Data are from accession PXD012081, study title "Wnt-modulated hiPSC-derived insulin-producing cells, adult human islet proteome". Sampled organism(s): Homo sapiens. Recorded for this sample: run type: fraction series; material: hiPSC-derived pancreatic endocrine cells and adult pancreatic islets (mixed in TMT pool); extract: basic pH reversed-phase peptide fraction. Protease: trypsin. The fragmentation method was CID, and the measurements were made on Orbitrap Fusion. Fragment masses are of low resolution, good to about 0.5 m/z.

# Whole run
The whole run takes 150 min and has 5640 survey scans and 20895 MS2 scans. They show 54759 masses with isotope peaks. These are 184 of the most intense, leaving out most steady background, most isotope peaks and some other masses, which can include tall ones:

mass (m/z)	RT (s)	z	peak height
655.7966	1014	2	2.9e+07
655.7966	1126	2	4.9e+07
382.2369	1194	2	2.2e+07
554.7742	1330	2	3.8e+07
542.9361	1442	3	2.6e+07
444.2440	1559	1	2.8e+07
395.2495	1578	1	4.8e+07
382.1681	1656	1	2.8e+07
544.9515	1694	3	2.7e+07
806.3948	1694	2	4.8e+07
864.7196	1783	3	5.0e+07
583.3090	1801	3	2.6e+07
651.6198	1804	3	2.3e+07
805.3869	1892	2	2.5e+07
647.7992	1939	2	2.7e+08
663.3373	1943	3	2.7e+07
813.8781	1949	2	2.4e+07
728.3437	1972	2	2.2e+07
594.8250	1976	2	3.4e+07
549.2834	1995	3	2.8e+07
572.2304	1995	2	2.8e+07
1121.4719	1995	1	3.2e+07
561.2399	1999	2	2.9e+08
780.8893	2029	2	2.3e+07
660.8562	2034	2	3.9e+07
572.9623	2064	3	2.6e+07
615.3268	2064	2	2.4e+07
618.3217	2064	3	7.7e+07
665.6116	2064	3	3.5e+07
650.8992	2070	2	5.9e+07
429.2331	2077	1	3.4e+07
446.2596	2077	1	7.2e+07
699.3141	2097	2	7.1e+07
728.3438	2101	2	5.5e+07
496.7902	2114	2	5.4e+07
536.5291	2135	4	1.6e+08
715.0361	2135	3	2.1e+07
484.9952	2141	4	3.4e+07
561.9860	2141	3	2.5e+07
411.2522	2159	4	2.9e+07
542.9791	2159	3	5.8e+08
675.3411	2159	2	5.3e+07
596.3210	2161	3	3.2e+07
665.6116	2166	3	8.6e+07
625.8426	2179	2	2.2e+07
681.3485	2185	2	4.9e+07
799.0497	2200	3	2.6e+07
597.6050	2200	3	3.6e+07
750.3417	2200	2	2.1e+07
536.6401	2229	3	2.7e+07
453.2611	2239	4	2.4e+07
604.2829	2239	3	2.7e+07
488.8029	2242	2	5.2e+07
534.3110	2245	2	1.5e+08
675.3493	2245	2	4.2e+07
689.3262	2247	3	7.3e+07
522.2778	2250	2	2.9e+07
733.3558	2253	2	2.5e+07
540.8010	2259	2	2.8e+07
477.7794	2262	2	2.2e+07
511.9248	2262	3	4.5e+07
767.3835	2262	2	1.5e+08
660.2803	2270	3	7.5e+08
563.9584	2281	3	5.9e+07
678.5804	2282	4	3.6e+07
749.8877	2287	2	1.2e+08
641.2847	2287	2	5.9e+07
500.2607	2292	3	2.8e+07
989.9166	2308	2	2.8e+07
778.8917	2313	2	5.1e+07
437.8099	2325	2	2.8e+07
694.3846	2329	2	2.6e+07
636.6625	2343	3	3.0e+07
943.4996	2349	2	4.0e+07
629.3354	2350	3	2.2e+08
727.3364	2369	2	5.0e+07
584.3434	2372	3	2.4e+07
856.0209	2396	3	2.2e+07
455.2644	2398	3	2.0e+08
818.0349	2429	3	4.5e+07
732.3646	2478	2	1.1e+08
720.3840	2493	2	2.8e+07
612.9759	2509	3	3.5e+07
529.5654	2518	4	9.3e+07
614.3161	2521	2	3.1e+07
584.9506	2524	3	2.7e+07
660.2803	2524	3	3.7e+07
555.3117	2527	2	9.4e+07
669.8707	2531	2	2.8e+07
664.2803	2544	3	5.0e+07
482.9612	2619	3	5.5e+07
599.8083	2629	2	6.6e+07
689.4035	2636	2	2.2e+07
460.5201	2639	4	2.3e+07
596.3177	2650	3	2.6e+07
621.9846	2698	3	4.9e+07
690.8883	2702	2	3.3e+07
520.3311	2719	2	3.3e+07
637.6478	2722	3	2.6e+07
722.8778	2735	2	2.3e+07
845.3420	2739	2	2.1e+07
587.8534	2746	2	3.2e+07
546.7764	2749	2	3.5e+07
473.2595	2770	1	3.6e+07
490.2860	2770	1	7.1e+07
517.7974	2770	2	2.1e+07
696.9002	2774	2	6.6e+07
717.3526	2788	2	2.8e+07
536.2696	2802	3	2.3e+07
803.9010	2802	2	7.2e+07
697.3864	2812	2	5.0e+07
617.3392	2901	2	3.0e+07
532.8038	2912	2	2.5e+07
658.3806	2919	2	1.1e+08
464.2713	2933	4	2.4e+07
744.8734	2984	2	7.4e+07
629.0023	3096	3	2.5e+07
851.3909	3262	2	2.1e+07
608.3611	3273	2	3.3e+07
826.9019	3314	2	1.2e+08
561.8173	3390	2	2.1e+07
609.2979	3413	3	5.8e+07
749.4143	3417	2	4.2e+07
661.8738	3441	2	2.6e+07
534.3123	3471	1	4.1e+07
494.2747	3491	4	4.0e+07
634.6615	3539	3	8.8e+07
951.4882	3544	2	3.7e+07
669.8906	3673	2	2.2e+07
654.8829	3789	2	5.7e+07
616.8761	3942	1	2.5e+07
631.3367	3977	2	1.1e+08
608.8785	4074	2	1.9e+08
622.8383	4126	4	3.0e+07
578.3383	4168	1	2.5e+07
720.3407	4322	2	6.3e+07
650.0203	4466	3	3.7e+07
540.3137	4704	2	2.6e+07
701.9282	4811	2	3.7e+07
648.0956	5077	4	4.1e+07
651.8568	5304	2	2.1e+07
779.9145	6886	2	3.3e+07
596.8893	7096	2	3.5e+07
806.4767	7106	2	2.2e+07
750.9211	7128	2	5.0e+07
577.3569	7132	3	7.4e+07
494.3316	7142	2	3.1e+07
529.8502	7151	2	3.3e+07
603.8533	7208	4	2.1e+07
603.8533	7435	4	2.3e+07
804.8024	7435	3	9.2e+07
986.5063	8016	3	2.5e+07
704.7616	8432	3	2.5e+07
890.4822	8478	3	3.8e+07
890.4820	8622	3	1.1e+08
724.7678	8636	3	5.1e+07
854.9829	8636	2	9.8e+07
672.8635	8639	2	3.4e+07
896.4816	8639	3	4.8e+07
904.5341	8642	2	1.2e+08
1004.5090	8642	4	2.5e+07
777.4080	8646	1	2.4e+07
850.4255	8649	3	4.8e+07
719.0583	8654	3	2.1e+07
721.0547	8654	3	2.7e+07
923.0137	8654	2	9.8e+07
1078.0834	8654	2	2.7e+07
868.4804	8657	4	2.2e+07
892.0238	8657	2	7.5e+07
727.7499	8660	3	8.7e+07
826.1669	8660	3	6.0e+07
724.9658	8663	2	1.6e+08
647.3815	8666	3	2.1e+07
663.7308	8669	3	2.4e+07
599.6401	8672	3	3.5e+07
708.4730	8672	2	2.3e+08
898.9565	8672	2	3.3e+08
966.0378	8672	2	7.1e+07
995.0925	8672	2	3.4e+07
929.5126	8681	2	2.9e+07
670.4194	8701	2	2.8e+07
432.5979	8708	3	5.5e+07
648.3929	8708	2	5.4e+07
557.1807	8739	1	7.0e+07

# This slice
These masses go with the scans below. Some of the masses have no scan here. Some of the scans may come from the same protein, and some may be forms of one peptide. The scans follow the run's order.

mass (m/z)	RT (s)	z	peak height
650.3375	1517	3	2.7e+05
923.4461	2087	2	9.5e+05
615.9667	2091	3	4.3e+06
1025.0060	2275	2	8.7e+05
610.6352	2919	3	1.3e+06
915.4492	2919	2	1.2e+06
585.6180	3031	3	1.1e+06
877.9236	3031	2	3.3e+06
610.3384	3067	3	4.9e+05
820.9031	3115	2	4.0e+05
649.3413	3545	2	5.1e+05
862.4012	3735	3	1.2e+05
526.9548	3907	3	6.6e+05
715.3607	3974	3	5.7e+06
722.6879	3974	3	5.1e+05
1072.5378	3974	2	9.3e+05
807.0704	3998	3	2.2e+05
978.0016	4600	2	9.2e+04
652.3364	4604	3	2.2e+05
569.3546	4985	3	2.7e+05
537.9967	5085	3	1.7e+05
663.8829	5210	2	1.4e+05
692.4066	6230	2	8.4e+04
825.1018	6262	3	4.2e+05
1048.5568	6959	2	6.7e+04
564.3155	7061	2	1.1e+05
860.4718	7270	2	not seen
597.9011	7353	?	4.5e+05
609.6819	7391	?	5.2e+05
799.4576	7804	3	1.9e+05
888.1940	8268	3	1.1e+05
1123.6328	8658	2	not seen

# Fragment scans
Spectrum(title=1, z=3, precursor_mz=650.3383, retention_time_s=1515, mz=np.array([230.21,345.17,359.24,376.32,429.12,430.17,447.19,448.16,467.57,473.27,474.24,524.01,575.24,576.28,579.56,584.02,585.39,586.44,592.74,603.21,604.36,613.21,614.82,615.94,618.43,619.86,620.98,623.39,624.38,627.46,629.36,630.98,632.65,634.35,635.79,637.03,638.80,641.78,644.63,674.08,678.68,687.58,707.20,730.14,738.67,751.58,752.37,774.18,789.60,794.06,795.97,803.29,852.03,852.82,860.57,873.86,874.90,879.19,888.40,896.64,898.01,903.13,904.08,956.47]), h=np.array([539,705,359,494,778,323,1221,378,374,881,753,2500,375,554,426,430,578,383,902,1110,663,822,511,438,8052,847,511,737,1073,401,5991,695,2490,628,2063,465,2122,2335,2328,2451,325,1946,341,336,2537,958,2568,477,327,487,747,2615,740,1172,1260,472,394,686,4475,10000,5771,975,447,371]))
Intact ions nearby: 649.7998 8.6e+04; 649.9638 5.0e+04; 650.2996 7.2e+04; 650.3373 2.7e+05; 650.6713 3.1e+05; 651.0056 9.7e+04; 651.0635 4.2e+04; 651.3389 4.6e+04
Annotated peaks: y4 at 447.19, y5 at 576.28, y7²⁺ at 524.01, y10²⁺ at 674.08, y11²⁺ at 738.67, y12²⁺ at 803.29, b1 at 345.17, b3 at 603.21, b5 at 774.18, b8²⁺ at 687.58, b9²⁺ at 752.37, b11²⁺ at 852.82, b12²⁺ at 888.40, a3 at 575.24, prec-H2O³⁺ at 644.63, y4+i at 448.16
Likeliest peptide: (+229.16)-DEEGNEIK(+229.16)ESNAR
Certainty: confident, 99%
Protein: RNA polymerase-associated protein LEO1 (LEO1, Q8WVC0)

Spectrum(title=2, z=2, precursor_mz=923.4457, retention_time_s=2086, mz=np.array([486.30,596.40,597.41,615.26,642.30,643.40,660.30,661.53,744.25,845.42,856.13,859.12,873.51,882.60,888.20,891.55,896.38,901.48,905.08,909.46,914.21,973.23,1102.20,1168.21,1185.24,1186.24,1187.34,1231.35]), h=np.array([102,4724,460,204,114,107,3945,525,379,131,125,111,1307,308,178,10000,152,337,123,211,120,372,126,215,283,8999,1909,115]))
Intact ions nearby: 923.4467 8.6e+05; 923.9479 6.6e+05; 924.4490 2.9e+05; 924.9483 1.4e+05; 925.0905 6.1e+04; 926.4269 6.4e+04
Annotated peaks: y5 at 660.30, y8 at 973.23, b4 at 615.26, b5 at 744.25, b6 at 873.51, b9 at 1186.24, b9-H2O at 1168.21, b9+i at 1187.34
Likeliest peptide: (+229.16)-GAQEEEPTDPQLM(+15.99)R
Certainty: fairly confident, 90%
Protein: Pre-B-cell leukemia transcription factor 1 (PBX1, P40424)

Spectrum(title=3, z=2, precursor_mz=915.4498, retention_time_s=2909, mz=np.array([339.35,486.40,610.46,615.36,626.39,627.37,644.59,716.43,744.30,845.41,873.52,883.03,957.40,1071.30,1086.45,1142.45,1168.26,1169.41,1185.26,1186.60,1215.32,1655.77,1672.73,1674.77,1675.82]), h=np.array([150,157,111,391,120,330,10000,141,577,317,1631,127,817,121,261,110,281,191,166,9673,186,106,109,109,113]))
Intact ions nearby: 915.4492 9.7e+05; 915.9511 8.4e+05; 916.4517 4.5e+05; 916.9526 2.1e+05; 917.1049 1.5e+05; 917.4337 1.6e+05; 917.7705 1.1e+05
Compared with scan 2, the neutral mass is about 15.99 Da lighter. The peaks in common include scan 2's b4, b5, b6 and b9. Moved by the same mass: that scan's y5 to 644.59, y8 to 957.40.
Annotated peaks: y5 at 644.59, y8 at 957.40, y9 at 1086.45, b4 at 615.36, b5 at 744.30, b6 at 873.52, b9 at 1186.60, b13 at 1655.77, y5-NH3 at 627.37, a6 at 845.41
Likeliest peptide: (+229.16)-GAQEEEPTDPQLMR
Certainty: confident, 99%
Protein: Pre-B-cell leukemia transcription factor 1 (PBX1, P40424)

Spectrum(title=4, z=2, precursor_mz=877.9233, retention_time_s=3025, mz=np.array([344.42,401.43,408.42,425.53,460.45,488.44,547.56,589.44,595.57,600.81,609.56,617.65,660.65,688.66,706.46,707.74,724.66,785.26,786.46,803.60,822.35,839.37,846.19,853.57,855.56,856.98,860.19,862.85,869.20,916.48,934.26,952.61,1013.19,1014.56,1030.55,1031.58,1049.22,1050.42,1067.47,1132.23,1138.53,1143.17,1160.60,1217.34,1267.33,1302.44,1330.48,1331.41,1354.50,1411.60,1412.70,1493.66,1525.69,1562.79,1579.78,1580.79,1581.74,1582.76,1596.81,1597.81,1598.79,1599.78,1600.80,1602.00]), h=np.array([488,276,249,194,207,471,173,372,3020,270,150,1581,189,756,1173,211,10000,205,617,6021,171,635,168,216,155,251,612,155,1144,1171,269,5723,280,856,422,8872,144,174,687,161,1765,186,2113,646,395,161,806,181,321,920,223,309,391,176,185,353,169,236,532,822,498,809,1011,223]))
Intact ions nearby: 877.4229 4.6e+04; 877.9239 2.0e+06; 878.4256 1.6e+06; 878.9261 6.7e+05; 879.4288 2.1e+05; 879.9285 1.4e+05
Annotated peaks: y5 at 595.57, y6 at 724.66, y7 at 839.37, y8 at 952.61, y9 at 1067.47, y10 at 1138.53, y12 at 1354.50, y13 at 1411.60, b1 at 344.42, b2 at 401.43, b3 at 488.44, b4 at 617.65, b5 at 688.66, b6 at 803.60, b7 at 916.48, b8 at 1031.58, b9 at 1160.60, b11 at 1330.48, b12 at 1493.66, b13 at 1580.79, b6-H2O at 785.26, b6-NH3 at 786.46, b8-NH3 at 1014.56, b13-H2O at 1562.79, a3 at 460.45, a4 at 589.44, y6-H2O or y13²⁺ at 706.46, prec-H2O²⁺ at 869.20, b11+i at 1331.41, y13+i at 1412.70, b13+i at 1581.74
Likeliest peptide: (+229.16)-NGSEADIDEGLYSR
Certainty: confident, 99%
Protein: Ubiquitin-like modifier-activating enzyme 1 (UBA1, P22314)

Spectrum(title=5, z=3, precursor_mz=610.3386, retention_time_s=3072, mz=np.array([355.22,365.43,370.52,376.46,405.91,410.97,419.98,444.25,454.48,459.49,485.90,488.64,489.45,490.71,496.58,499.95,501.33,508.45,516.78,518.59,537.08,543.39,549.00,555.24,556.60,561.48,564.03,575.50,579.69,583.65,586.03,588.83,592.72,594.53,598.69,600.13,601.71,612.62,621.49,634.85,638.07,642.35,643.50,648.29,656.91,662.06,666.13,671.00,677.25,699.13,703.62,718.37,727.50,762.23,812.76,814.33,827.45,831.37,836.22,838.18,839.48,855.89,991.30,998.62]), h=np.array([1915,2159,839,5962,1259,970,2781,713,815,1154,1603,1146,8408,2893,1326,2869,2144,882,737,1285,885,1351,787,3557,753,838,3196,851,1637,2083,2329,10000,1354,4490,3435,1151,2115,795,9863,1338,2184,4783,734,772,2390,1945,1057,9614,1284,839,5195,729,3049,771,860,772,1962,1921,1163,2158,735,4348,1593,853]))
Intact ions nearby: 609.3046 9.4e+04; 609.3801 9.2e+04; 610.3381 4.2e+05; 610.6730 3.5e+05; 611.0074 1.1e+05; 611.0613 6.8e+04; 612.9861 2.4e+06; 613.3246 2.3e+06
Annotated peaks: y1 at 376.46, y2 at 489.45, y4 at 703.62, y6²⁺ at 496.58, y8²⁺ at 594.53, y9²⁺ at 638.07, b3 at 555.24, b4 at 642.35, b5²⁺ at 370.52, b6²⁺ at 419.98, b7 at 998.62, b7²⁺ at 499.95, b8²⁺ at 564.03, b9²⁺ at 621.49, b10²⁺ at 671.00, b11²⁺ at 727.50, b6-H2O²⁺ at 410.97, b10-H2O²⁺ at 662.06, b11-H2O²⁺ at 718.37, b4+i at 643.50
Likeliest peptide: (+229.16)-TSHSPVC(+57.02)QDVLK(+229.16)
Certainty: confident, 99%
Protein: Intraflagellar transport protein 172 homolog (IFT172, Q9UG01)

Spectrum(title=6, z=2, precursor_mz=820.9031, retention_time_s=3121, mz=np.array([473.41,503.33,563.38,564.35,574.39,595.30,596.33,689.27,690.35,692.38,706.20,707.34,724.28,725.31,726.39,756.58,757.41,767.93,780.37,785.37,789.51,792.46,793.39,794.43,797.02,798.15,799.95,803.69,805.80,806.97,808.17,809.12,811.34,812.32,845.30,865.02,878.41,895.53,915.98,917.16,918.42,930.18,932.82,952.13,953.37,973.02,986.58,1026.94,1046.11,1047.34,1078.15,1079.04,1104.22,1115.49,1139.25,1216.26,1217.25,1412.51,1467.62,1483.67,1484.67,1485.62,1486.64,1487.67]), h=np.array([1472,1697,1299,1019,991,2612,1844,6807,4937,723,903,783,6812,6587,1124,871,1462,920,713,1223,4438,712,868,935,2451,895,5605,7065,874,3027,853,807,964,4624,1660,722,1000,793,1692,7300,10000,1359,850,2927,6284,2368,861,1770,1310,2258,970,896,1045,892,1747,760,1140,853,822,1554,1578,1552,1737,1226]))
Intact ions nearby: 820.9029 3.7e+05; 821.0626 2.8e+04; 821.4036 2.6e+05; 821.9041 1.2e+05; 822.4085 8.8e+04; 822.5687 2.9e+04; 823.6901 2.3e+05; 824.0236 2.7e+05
Relative to scan 4, this peptide measures about 114.04 Da lighter. The peaks in common include scan 4's y5 and y6. Shifted by that mass: that scan's b4 to 503.33 (b3 here), b5 to 574.39 (b4 here), b6 to 689.27 (b5 here), b8 to 917.16 (b7 here), b11 to 1216.26 (b10 here).
Annotated peaks: y5 at 595.30, y6 at 724.28, b3 at 503.33, b4 at 574.39, b5 at 689.27, b7 at 917.16, b10 at 1216.26, y6-H2O at 706.20, prec-H2O²⁺ at 812.32
Likeliest peptide: (+229.16)-GSEADIDEGLYSR
Certainty: confident, 99%
Protein: Ubiquitin-like modifier-activating enzyme 1 (UBA1, P22314)

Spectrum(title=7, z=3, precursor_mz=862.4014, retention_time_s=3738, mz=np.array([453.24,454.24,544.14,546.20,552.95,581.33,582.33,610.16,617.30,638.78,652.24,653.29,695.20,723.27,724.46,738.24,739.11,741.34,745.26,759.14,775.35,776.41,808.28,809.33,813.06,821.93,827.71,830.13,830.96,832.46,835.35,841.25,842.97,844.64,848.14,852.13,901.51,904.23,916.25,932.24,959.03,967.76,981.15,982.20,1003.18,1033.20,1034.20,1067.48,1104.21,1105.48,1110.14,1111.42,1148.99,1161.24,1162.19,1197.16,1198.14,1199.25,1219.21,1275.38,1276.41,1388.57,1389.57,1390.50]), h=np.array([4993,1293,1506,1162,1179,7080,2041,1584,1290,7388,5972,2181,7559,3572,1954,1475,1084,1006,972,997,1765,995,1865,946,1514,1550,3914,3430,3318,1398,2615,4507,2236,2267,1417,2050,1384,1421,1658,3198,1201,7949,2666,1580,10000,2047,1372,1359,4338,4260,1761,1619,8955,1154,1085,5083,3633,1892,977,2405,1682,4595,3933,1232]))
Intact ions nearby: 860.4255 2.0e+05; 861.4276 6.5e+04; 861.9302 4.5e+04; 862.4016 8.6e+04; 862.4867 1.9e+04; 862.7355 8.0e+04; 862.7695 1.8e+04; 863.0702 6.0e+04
Annotated peaks: y3 at 453.24, y5 at 652.24, y6 at 723.27, y7 at 852.13, y8 at 981.15, y14²⁺ at 741.34, y16²⁺ at 841.25, b4 at 775.35, b5 at 904.23, b7 at 1104.21, b7²⁺ at 552.95, b10 at 1275.38, b10²⁺ at 638.78, b11 at 1388.57, b11²⁺ at 695.20, b12²⁺ at 738.24, b15²⁺ at 932.24, b16²⁺ at 967.76, b17²⁺ at 1003.18, y4 or b8²⁺ at 581.33, y19²⁺ or b19²⁺ at 1148.99, y10 or b20-H2O²⁺ at 1197.16, y3+i at 454.24, y5+i at 653.29, y6+i at 724.46, b4+i at 776.41, y8+i at 982.20, b10+i at 1276.41, b11+i at 1389.57
Likeliest peptide: (+42.01)-M(+15.99)VEK(+229.16)EEAGGGISEEEAAQYDR
Certainty: confident, 99%
Protein: SUMO-activating enzyme subunit 1 (SAE1, Q9UBE0)

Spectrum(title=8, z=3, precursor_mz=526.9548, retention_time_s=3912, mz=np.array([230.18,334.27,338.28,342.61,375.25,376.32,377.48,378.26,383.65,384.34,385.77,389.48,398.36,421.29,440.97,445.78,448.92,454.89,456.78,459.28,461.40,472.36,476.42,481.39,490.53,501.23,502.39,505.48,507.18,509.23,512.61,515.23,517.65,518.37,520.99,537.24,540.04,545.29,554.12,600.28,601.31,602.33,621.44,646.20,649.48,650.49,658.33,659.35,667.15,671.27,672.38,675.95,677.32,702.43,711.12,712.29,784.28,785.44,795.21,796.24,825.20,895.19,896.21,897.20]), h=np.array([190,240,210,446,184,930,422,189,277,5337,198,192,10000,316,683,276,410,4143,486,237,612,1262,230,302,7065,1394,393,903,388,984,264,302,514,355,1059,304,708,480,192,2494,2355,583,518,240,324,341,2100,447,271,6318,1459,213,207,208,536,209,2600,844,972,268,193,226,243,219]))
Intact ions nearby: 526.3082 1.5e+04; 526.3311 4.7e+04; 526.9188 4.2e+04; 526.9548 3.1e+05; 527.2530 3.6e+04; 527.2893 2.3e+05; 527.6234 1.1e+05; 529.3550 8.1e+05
Annotated peaks: y2 at 338.28, y3 at 501.23, y4 at 600.28, y5 at 671.27, y6 at 784.28, y7²⁺ at 461.40, b2 at 472.36, b4 at 658.33, b5²⁺ at 398.36, b6²⁺ at 454.89, b7²⁺ at 490.53, b9²⁺ at 621.44, prec-H2O³⁺ at 520.99, y3+i at 502.39, b4+i at 659.35, y5+i at 672.38, y6+i at 785.44
Likeliest peptide: (+229.16)-IEEGHLAVYYR
Certainty: confident, 99%
Protein: Erlin-1 (ERLIN1, O75477)

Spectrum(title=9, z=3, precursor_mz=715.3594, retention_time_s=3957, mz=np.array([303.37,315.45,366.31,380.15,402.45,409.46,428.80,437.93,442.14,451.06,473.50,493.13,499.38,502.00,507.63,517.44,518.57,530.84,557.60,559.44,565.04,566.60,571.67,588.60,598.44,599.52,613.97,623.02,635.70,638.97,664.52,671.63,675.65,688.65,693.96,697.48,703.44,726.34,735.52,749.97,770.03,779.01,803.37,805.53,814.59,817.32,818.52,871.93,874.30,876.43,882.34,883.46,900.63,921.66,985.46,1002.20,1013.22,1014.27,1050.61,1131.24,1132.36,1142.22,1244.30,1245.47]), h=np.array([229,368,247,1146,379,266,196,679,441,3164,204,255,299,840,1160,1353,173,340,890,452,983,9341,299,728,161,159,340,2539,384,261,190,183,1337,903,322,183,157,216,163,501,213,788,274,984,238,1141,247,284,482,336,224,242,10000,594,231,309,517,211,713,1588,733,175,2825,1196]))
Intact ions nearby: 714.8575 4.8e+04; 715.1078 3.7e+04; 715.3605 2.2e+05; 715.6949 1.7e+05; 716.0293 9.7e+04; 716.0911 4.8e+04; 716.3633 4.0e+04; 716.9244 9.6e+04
Annotated peaks: y2 at 303.37, y4 at 517.44, y5 at 588.60, y6 at 675.65, y8 at 900.63, y8²⁺ at 451.06, y9²⁺ at 507.63, b3 at 559.44, b4 at 688.65, b5 at 817.32, b7²⁺ at 502.00, b8²⁺ at 566.60, b9²⁺ at 623.02, b12²⁺ at 779.01, b13²⁺ at 814.59, b15²⁺ at 921.66, y4-H2O at 499.38, b8-H2O²⁺ at 557.60, b9-H2O²⁺ at 613.97, b13-H2O²⁺ at 805.53, y4+i at 518.57, b5+i at 818.52
Likeliest peptide: (+229.16)-SLEEEGQELPQSADVQR
Certainty: confident, 99%
Protein: Nestin (NES, P48681)

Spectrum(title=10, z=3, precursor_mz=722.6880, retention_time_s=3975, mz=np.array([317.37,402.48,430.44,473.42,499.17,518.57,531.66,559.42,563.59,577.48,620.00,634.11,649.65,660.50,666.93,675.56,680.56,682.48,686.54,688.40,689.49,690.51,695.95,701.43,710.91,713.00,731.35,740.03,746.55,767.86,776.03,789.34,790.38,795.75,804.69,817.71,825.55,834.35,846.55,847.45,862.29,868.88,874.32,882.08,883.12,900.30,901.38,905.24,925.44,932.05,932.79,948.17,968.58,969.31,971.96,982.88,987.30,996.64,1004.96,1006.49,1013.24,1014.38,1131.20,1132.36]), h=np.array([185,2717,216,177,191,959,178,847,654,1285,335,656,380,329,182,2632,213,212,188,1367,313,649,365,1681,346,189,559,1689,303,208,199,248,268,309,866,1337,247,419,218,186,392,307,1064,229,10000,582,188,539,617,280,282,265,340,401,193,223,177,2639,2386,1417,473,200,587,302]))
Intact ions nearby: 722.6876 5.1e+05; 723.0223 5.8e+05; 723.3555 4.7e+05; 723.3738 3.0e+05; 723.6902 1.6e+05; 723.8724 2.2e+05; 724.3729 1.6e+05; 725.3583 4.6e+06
Compared with scan 9, the neutral mass is about 21.99 Da heavier. Shared peaks include that scan's b3, b4 and b5. Shifted by that mass, divided by the ion's charge: scan 9's b8²⁺ to 577.48, b13²⁺ to 825.55.
Annotated peaks: y13²⁺ at 740.03, y14²⁺ at 804.69, y15²⁺ at 868.88, y16²⁺ at 925.44, b2 at 430.44, b3 at 559.42, b4 at 688.40, b5 at 817.71, b8²⁺ at 577.48, b10²⁺ at 682.48, b11²⁺ at 746.55, b13²⁺ at 825.55, b14²⁺ at 883.12, b16²⁺ at 996.64, y12²⁺ or y6 at 675.56, b6 or b14-H2O²⁺ at 874.32, b4+i at 689.49
Likeliest peptide: (+229.16)-SLEEEGQELPQSADVQR, carrying a sodium ion in place of a proton (+21.982 Da) at an undetermined site
Certainty: fairly confident, 90%
Protein: Nestin (NES, P48681)

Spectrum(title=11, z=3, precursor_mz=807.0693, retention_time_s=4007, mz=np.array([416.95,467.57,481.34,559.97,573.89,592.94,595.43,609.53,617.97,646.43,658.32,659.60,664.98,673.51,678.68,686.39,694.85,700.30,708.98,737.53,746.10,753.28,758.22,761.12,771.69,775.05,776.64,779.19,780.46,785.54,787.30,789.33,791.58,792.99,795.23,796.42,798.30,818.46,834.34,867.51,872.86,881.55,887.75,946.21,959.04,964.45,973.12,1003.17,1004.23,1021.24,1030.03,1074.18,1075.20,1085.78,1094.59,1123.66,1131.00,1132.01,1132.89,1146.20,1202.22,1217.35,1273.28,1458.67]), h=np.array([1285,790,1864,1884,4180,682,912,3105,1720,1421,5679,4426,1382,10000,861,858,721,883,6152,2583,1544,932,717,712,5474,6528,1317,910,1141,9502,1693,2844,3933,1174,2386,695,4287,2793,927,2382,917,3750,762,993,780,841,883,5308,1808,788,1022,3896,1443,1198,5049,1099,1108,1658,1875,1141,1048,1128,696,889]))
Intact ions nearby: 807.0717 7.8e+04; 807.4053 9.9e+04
Annotated peaks: y6 at 658.32, y7 at 818.46, y8 at 946.21, y9 at 1003.17, y10 at 1074.18, y12 at 1273.28, y14 at 1458.67, b5²⁺ at 416.95, b6²⁺ at 481.34, b8²⁺ at 573.89, b9 at 1217.35, b9²⁺ at 609.53, b10²⁺ at 673.51, b11²⁺ at 708.98, b12²⁺ at 737.53, b14²⁺ at 881.55, b17²⁺ at 1030.03, b18²⁺ at 1094.59, b16-H2O²⁺ at 964.45, y9+i at 1004.23, y10+i at 1075.20
Likeliest peptide: (+229.16)-FRGLEEGQAQAGQC(+57.02)PSLEGR
Certainty: confident, 99%
Protein: EMILIN-1 (EMILIN1, Q9Y6C2)

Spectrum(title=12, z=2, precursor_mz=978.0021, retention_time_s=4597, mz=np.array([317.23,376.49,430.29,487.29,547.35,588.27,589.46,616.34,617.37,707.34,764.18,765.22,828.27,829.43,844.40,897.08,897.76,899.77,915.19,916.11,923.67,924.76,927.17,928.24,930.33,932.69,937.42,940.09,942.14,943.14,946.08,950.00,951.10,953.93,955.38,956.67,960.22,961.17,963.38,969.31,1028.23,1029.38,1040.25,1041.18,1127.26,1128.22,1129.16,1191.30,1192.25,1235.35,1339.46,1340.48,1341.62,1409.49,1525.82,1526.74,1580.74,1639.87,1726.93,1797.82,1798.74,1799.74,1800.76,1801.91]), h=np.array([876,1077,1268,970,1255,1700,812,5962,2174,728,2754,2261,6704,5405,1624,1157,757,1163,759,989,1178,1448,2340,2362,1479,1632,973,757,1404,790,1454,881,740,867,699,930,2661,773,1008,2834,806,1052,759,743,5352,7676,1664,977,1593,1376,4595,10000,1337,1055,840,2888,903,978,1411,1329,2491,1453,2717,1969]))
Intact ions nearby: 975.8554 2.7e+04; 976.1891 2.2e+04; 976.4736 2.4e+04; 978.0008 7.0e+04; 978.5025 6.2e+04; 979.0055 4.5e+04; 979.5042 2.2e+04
Annotated peaks: y4 at 547.35, y5 at 707.34, y6 at 764.18, y7 at 927.17, y8 at 1040.25, y9 at 1127.26, y11 at 1339.46, b1 at 317.23, b2 at 430.29, b3 at 487.29, b4 at 616.34, b6 at 828.27, b7 at 915.19, b8 at 1028.23, b9 at 1191.30, a4 at 588.27, b4+i at 617.37
Likeliest peptide: (+229.16)-SIGEPDSLYGC(+57.02)GGGK(+229.16)
Certainty: confident, 99%
Protein: Serine-protein kinase ATM (ATM, Q13315)

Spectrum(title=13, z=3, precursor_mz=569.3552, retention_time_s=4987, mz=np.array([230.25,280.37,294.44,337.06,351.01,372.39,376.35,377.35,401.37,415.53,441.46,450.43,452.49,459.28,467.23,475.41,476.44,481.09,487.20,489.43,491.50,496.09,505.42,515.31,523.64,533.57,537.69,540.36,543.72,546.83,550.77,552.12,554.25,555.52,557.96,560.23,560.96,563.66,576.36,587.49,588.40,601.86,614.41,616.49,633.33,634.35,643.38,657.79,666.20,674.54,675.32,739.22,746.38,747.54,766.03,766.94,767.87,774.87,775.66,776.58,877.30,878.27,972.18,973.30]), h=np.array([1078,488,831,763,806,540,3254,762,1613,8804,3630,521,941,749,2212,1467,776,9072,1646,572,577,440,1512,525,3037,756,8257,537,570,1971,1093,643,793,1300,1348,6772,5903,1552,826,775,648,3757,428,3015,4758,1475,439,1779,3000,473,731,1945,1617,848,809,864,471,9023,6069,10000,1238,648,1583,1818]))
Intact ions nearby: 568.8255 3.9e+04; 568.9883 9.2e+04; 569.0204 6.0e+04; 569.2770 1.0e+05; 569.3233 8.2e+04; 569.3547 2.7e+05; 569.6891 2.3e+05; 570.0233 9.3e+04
Annotated peaks: y1 at 376.35, y2 at 505.42, y3 at 576.36, y4 at 633.33, y5 at 746.38, y6 at 877.30, y8²⁺ at 560.23, b1 at 587.49, b1²⁺ at 294.44, b2²⁺ at 351.01, b3²⁺ at 415.53, b4²⁺ at 481.09, b5²⁺ at 537.69, b7²⁺ at 601.86, b8²⁺ at 666.20, y2-H2O at 487.20, prec-H2O³⁺ at 563.66, y1+i at 377.35, y4+i at 634.35, y5+i at 747.54, y6+i at 878.27
Likeliest peptide: (+229.16)-K(+229.16)LEMLGAEK(+229.16)
Certainty: confident, 99%
Protein: Mediator of RNA polymerase II transcription subunit 20 (MED20, Q9H944)

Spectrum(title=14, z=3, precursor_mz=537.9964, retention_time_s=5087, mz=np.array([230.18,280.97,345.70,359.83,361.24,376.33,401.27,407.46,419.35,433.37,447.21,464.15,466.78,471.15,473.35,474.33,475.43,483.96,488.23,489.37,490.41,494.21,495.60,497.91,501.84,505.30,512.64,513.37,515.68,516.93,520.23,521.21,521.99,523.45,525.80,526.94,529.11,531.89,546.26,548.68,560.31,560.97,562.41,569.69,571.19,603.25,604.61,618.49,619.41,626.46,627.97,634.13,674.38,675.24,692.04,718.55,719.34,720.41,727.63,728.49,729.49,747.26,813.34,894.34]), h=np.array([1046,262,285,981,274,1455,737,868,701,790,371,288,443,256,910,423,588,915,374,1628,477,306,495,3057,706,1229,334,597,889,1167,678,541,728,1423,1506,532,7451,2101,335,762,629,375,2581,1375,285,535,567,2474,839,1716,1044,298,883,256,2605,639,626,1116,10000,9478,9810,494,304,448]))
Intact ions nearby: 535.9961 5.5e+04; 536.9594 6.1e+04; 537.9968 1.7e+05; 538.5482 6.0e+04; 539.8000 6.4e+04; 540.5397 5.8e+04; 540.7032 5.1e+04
Annotated peaks: y1 at 376.33, y2 at 489.37, y3 at 618.49, y6²⁺ at 626.46, b1 at 361.24, b2 at 718.55, b2²⁺ at 359.83, b4²⁺ at 497.91, b5²⁺ at 562.41, y2+i at 490.41, y3+i at 619.41
Likeliest peptide: (+229.16)-MK(+229.16)FEELK(+229.16)
Certainty: confident, 99%
Protein: Ubiquitin domain-containing protein 2 (UBTD2, Q8WUN7)

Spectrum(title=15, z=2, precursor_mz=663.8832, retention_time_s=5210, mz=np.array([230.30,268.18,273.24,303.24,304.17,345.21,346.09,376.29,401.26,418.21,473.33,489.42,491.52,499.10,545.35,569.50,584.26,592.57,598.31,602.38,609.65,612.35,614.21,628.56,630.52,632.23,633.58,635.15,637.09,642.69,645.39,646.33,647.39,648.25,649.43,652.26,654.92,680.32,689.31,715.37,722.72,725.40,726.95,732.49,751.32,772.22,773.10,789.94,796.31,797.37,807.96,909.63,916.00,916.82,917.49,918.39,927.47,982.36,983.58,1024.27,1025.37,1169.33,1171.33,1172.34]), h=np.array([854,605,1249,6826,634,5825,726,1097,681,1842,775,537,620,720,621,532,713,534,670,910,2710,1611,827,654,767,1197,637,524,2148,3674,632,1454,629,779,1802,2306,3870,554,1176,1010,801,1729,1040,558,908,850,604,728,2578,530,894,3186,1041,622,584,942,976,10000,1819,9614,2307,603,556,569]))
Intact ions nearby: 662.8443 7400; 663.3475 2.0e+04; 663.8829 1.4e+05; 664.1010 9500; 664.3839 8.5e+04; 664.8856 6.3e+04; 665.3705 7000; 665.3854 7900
Annotated peaks: y3 at 303.24, y4 at 418.21, y6 at 602.38, y7 at 715.37, y10 at 982.36, b1 at 345.21, b3 at 499.10, b4 at 612.35, b5 at 725.40, b6 at 796.31, b7 at 909.63, b8 at 1024.27, y4-NH3 at 401.26, prec-H2O²⁺ at 654.92, b6+i at 797.37, b8+i at 1025.37
Likeliest peptide: (+229.16)-DPGILALN(+0.98)GAR
Certainty: confident, 99%
Protein: Immunoglobulin superfamily DCC subclass member 3 (IGDCC3, Q8IVU1)

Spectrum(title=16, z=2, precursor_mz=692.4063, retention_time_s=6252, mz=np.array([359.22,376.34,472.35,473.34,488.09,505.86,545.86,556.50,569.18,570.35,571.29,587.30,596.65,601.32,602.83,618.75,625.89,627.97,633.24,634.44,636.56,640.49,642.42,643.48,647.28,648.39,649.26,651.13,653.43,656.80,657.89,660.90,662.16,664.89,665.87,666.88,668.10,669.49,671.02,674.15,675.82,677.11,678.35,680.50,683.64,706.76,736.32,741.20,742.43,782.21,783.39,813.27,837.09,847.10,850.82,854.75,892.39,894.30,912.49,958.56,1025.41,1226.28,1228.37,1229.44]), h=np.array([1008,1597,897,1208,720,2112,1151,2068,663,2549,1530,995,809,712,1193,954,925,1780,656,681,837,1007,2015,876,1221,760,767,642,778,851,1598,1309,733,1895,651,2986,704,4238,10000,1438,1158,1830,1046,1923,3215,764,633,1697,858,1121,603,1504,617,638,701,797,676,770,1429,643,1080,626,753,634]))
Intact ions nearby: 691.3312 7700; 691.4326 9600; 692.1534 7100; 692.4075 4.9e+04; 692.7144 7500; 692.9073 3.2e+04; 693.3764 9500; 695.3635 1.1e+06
Annotated peaks: y7 at 813.27, y8 at 912.49, y9 at 1025.41, b1 at 359.22, b2 at 472.35, b4 at 642.42, y8-H2O at 894.30, prec-H2O²⁺ at 683.64
Likeliest peptide: (+229.16)-ELVAVLREPE
Certainty: confident, 99%
Protein: Polyamine-modulated factor 1 (PMF1, Q6P1K2)

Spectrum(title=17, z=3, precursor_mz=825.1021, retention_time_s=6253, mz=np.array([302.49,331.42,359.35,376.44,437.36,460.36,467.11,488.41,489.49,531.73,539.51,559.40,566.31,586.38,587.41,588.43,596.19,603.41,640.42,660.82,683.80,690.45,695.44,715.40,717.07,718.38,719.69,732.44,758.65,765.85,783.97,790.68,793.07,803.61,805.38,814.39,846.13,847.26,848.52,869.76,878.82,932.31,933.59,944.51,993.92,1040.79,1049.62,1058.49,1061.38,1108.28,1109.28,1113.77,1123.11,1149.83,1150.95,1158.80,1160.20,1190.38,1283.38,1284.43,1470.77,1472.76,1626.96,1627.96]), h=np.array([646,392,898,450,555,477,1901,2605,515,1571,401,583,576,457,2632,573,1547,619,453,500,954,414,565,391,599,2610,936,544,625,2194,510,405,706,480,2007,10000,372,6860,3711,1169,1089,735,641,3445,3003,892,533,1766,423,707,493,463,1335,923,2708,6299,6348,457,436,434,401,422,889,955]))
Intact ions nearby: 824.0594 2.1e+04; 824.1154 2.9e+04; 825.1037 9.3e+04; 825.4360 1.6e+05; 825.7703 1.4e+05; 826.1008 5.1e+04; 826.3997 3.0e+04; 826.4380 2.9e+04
Annotated peaks: y3 at 603.41, y3²⁺ at 302.49, y4 at 732.44, y6²⁺ at 467.11, y7²⁺ at 531.73, y8²⁺ at 596.19, y10²⁺ at 717.07, y11²⁺ at 765.85, y12 at 1626.96, y12²⁺ at 814.39, y13²⁺ at 878.82, y15²⁺ at 993.92, y16²⁺ at 1058.49, b1 at 359.35, b2 at 488.41, b3 at 587.41, b4 at 718.38, b5 at 847.26, y4-NH3 at 715.40, y13-H2O²⁺ at 869.76, a1 at 331.42, a2 at 460.36, a3 at 559.40, a4 at 690.45, b2+i at 489.49, b3+i at 588.43, y12+i at 1627.96
Likeliest peptide: (+229.16)-EEVMEPPLEEESLEAK(+229.16)R
Certainty: confident, 99%
Protein: Nestin (NES, P48681)

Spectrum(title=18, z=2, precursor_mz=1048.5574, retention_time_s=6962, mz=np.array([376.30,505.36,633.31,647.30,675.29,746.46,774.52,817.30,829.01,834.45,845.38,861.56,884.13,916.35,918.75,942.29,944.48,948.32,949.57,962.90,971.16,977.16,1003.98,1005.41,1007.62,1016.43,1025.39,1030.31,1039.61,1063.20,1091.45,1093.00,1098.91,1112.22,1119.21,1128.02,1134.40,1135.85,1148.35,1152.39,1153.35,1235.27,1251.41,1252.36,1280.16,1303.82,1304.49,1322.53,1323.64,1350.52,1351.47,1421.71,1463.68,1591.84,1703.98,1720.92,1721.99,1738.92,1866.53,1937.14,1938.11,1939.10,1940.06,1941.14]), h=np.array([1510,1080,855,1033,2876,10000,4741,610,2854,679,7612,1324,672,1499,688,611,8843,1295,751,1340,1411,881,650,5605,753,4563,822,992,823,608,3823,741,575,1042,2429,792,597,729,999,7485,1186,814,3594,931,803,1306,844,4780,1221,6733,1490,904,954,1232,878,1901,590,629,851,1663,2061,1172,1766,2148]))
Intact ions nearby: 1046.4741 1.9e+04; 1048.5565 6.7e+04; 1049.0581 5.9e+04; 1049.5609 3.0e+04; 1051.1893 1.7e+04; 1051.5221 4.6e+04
Annotated peaks: y1 at 376.30, y2 at 505.36, y3 at 633.31, y4 at 746.46, y5 at 861.56, y6 at 948.32, y7 at 1005.41, y8 at 1152.39, y9 at 1251.41, y10 at 1322.53, y11 at 1421.71, y14 at 1703.98, b4 at 675.29, b5 at 774.52, b6 at 845.38, b7 at 944.48, b8 at 1091.45, b9 at 1148.35, b11 at 1350.52, b12 at 1463.68, b13 at 1591.84, b14 at 1720.92, y8-H2O at 1134.40, a4 at 647.30, a6 at 817.30, prec-H2O²⁺ at 1039.61, y8+i at 1153.35, y9+i at 1252.36, y10+i at 1323.64, b11+i at 1351.47, b14+i at 1721.99
Likeliest peptide: (+229.16)-YD(-18.01)GQVAVFGSDLQEK(+229.16)
Certainty: fairly confident, 85%
Protein: Ubiquitin-like modifier-activating enzyme 1 (UBA1, P22314)

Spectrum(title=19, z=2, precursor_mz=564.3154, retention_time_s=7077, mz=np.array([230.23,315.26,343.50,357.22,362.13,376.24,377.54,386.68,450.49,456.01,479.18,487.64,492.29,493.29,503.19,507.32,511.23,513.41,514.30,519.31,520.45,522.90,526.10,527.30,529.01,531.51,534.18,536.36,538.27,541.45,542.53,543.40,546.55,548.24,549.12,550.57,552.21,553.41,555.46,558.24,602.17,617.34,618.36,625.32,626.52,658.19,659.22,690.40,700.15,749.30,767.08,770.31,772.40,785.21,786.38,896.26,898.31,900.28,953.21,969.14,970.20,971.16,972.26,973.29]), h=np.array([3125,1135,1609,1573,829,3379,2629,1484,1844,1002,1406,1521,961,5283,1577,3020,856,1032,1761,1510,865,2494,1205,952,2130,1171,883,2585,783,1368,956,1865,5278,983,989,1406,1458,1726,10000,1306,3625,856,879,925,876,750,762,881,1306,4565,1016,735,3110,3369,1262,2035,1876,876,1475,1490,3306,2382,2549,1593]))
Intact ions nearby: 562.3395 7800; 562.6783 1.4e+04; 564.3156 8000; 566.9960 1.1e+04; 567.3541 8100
Annotated peaks: y4 at 526.10, y5 at 625.32, y6 at 785.21, b2 at 503.19, b3 at 602.17, b4 at 749.30, b5 at 896.26, prec-H2O²⁺ at 555.46, y6+i at 786.38
Likeliest peptide: (+229.16)-LC(+57.02)VFFGR
Certainty: confident, 99%
Protein: Phosphoinositide 3-kinase regulatory subunit 4 (PIK3R4, Q99570)

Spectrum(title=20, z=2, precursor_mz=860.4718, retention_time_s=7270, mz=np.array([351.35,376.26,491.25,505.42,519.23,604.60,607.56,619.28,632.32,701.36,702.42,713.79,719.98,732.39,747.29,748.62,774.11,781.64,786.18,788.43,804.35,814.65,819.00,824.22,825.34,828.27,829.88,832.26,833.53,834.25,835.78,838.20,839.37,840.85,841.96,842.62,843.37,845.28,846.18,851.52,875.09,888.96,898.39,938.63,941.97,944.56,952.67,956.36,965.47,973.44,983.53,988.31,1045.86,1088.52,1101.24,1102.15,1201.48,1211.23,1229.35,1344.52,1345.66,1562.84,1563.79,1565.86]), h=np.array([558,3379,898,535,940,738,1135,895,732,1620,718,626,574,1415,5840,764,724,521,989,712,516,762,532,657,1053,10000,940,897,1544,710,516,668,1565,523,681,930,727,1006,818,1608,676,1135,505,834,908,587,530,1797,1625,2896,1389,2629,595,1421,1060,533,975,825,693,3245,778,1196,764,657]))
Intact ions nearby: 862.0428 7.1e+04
Annotated peaks: y1 at 376.26, y2 at 491.25, y3 at 619.28, y4 at 732.39, y5 at 845.28, y6 at 973.44, y7 at 1088.52, y8 at 1201.48, b2 at 519.23, b3 at 632.32, b4 at 747.29, b5 at 875.09, b6 at 988.31, b7 at 1101.24, b8 at 1229.35, b9 at 1344.52, y5-NH3 at 828.27, y6-NH3 at 956.36, prec-H2O²⁺ at 851.52, b7+i at 1102.15, b9+i at 1345.66
Likeliest peptide: (+229.16)-C(+57.02)ELDQLLQDK(+229.16)
Certainty: confident, 99%
Protein: Putative ATP-dependent RNA helicase DHX57 (DHX57, Q6P158)

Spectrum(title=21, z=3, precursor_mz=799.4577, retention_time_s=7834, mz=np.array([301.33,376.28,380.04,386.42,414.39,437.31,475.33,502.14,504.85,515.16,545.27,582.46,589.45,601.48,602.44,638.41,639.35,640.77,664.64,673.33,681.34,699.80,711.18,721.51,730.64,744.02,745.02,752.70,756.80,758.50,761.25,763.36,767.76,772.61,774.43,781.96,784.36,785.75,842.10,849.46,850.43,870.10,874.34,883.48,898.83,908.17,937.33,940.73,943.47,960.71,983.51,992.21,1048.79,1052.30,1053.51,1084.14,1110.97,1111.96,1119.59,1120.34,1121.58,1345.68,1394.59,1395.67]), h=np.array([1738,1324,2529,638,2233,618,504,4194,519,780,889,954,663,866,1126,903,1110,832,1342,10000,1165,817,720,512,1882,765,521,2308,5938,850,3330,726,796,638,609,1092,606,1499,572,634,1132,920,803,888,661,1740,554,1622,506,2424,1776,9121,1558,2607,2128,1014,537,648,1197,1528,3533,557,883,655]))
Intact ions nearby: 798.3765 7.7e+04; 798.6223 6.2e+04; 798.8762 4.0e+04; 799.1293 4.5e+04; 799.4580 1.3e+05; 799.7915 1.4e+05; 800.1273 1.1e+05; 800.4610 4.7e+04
Annotated peaks: y1 at 376.28, y4 at 758.50, y4²⁺ at 380.04, y5²⁺ at 437.31, y6²⁺ at 502.14, y9²⁺ at 673.33, y10²⁺ at 730.64, y13²⁺ at 908.17, y14²⁺ at 943.47, y15²⁺ at 992.21, y16²⁺ at 1048.79, b1 at 301.33, b2 at 414.39, b4 at 582.46, b5 at 681.34, b10²⁺ at 640.77, b11 at 1394.59, y10-H2O²⁺ at 721.51, y12-H2O²⁺ at 849.46, a2 at 386.42, b11+i at 1395.67
Likeliest peptide: (+229.16)-ALPAVQQN(+0.98)NLDEDLIRK(+229.16)
Certainty: leaning, 75%
Next best: (+229.16)-ALPAVQQNN(+0.98)LDEDLIRK(+229.16) (doubtful, 20%)
Protein: Ubiquitin-like modifier-activating enzyme 1 (UBA1, P22314)

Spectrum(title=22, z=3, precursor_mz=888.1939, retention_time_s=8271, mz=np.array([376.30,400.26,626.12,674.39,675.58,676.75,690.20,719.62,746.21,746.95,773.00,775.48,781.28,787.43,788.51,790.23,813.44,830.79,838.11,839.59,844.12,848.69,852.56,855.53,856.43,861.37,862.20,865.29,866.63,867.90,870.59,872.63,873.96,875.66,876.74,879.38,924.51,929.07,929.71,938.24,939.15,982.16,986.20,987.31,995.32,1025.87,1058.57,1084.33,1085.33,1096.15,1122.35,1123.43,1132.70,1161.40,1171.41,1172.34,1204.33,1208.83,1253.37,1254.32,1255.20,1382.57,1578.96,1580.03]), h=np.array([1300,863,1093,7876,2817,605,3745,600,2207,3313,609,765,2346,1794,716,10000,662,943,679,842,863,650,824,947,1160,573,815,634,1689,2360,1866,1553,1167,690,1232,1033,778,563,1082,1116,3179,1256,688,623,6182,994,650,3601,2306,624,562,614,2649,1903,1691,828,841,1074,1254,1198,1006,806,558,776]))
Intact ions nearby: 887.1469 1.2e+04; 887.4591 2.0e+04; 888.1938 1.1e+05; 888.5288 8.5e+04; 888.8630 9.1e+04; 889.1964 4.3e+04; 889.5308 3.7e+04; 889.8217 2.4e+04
Annotated peaks: y1 at 376.30, y4 at 674.39, y5 at 787.43, y8 at 1084.33, y9 at 1171.41, b6 at 813.44, b10²⁺ at 626.12, b11²⁺ at 690.20, b12²⁺ at 746.21, b13 at 1578.96, b13²⁺ at 790.23, b17²⁺ at 995.32, b16-H2O²⁺ at 929.71, b17-H2O²⁺ at 986.20, y4+i at 675.58, y5+i at 788.51, y8+i at 1085.33, y9+i at 1172.34
Likeliest peptide: (+229.16)-TASRPAPLVQQLSPSLLPNSK(+229.16)
Certainty: confident, 99%
Protein: ATPase MORC2 (MORC2, Q9Y6X9)

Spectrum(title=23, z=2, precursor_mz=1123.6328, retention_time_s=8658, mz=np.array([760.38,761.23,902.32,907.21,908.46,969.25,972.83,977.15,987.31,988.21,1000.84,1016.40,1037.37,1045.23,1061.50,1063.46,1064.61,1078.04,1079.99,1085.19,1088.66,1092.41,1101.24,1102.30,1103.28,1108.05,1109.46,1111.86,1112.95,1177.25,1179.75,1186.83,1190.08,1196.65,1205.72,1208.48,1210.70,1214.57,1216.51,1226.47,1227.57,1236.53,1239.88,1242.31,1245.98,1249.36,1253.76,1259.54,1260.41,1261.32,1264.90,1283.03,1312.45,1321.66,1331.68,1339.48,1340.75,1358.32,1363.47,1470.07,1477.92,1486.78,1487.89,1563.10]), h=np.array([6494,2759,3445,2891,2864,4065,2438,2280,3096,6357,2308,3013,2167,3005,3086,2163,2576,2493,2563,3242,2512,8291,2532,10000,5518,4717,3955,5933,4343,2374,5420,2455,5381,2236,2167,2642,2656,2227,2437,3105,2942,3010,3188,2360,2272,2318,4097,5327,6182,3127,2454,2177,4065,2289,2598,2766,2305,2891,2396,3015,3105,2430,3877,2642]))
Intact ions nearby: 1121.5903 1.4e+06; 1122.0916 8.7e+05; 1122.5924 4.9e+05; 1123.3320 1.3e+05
Annotated peaks: y4 at 760.38, y5 at 907.21, y9 at 1259.54, b8 at 987.31, b11 at 1226.47, b12 at 1339.48, b13 at 1486.78, b11-H2O at 1208.48, b12-H2O at 1321.66, y4+i at 761.23, b11+i at 1227.57
Likeliest peptide: (+229.16)-EVVQGSSAPAALFPTWK(+229.16)
Certainty: fairly confident, 90%
Protein: Beta/gamma crystallin domain-containing protein 2 (CRYBG2, Q8N1P7)

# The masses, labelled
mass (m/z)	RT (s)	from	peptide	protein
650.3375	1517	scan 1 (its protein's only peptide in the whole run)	(+229.16)-DEEGNEIK(+229.16)ESNAR	LEO1 (rests on one peptide)
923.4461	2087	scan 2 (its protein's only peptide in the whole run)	(+229.16)-GAQEEEPTDPQLM(+15.99)R	PBX1 (rests on one peptide)
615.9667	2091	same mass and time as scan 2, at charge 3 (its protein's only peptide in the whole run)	(+229.16)-GAQEEEPTDPQLM(+15.99)R	PBX1 (rests on one peptide)
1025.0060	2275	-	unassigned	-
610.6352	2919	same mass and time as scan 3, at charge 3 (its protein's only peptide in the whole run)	(+229.16)-GAQEEEPTDPQLMR	PBX1 (rests on one peptide)
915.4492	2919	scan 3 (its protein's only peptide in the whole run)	(+229.16)-GAQEEEPTDPQLMR	PBX1 (rests on one peptide)
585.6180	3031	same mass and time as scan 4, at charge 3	(+229.16)-NGSEADIDEGLYSR	UBA1
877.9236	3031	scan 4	(+229.16)-NGSEADIDEGLYSR	UBA1
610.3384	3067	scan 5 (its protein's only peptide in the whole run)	(+229.16)-TSHSPVC(+57.02)QDVLK(+229.16)	IFT172 (rests on one peptide)
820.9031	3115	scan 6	(+229.16)-GSEADIDEGLYSR	UBA1
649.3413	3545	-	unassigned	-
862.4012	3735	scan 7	(+42.01)-M(+15.99)VEK(+229.16)EEAGGGISEEEAAQYDR	SAE1
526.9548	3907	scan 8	(+229.16)-IEEGHLAVYYR	ERLIN1
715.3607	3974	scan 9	(+229.16)-SLEEEGQELPQSADVQR	NES
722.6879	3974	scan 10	(+229.16)-SLEEEGQELPQSADVQR with a sodium ion in place of a proton (+21.982 Da) (unlocalised)	NES
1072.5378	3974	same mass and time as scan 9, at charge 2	(+229.16)-SLEEEGQELPQSADVQR	NES
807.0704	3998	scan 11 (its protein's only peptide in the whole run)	(+229.16)-FRGLEEGQAQAGQC(+57.02)PSLEGR	EMILIN1 (rests on one peptide)
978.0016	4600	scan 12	(+229.16)-SIGEPDSLYGC(+57.02)GGGK(+229.16)	ATM
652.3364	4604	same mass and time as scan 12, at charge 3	(+229.16)-SIGEPDSLYGC(+57.02)GGGK(+229.16)	ATM
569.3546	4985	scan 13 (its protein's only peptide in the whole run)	(+229.16)-K(+229.16)LEMLGAEK(+229.16)	MED20 (rests on one peptide)
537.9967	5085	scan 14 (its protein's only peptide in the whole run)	(+229.16)-MK(+229.16)FEELK(+229.16)	UBTD2 (rests on one peptide)
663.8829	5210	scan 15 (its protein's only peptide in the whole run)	(+229.16)-DPGILALN(+0.98)GAR	IGDCC3 (rests on one peptide)
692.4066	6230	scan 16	(+229.16)-ELVAVLREPE	PMF1
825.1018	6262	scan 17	(+229.16)-EEVMEPPLEEESLEAK(+229.16)R	NES
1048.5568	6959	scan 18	(+229.16)-YD(-18.01)GQVAVFGSDLQEK(+229.16)	UBA1
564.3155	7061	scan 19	(+229.16)-LC(+57.02)VFFGR	PIK3R4
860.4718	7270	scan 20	(+229.16)-C(+57.02)ELDQLLQDK(+229.16)	DHX57
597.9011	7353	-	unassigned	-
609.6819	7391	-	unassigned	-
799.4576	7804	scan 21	(+229.16)-ALPAVQQN(+0.98)NLDEDLIRK(+229.16) (site uncertain)	UBA1
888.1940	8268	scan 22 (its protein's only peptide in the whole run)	(+229.16)-TASRPAPLVQQLSPSLLPNSK(+229.16)	MORC2 (rests on one peptide)
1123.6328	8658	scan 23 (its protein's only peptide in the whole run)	(+229.16)-EVVQGSSAPAALFPTWK(+229.16)	CRYBG2 (rests on one peptide)

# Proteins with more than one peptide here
- Scans 4, 6, 18 and 21: 4 peptides of Ubiquitin-like modifier-activating enzyme 1 (UBA1, P22314). These scans cover residues 44-57, 369-385 and 451-465 of its 1058 residues.
- Scans 9, 10 and 17: 2 peptides of Nestin (NES, P48681). These scans cover residues 934-950 and 1117-1133 of its 1621 residues.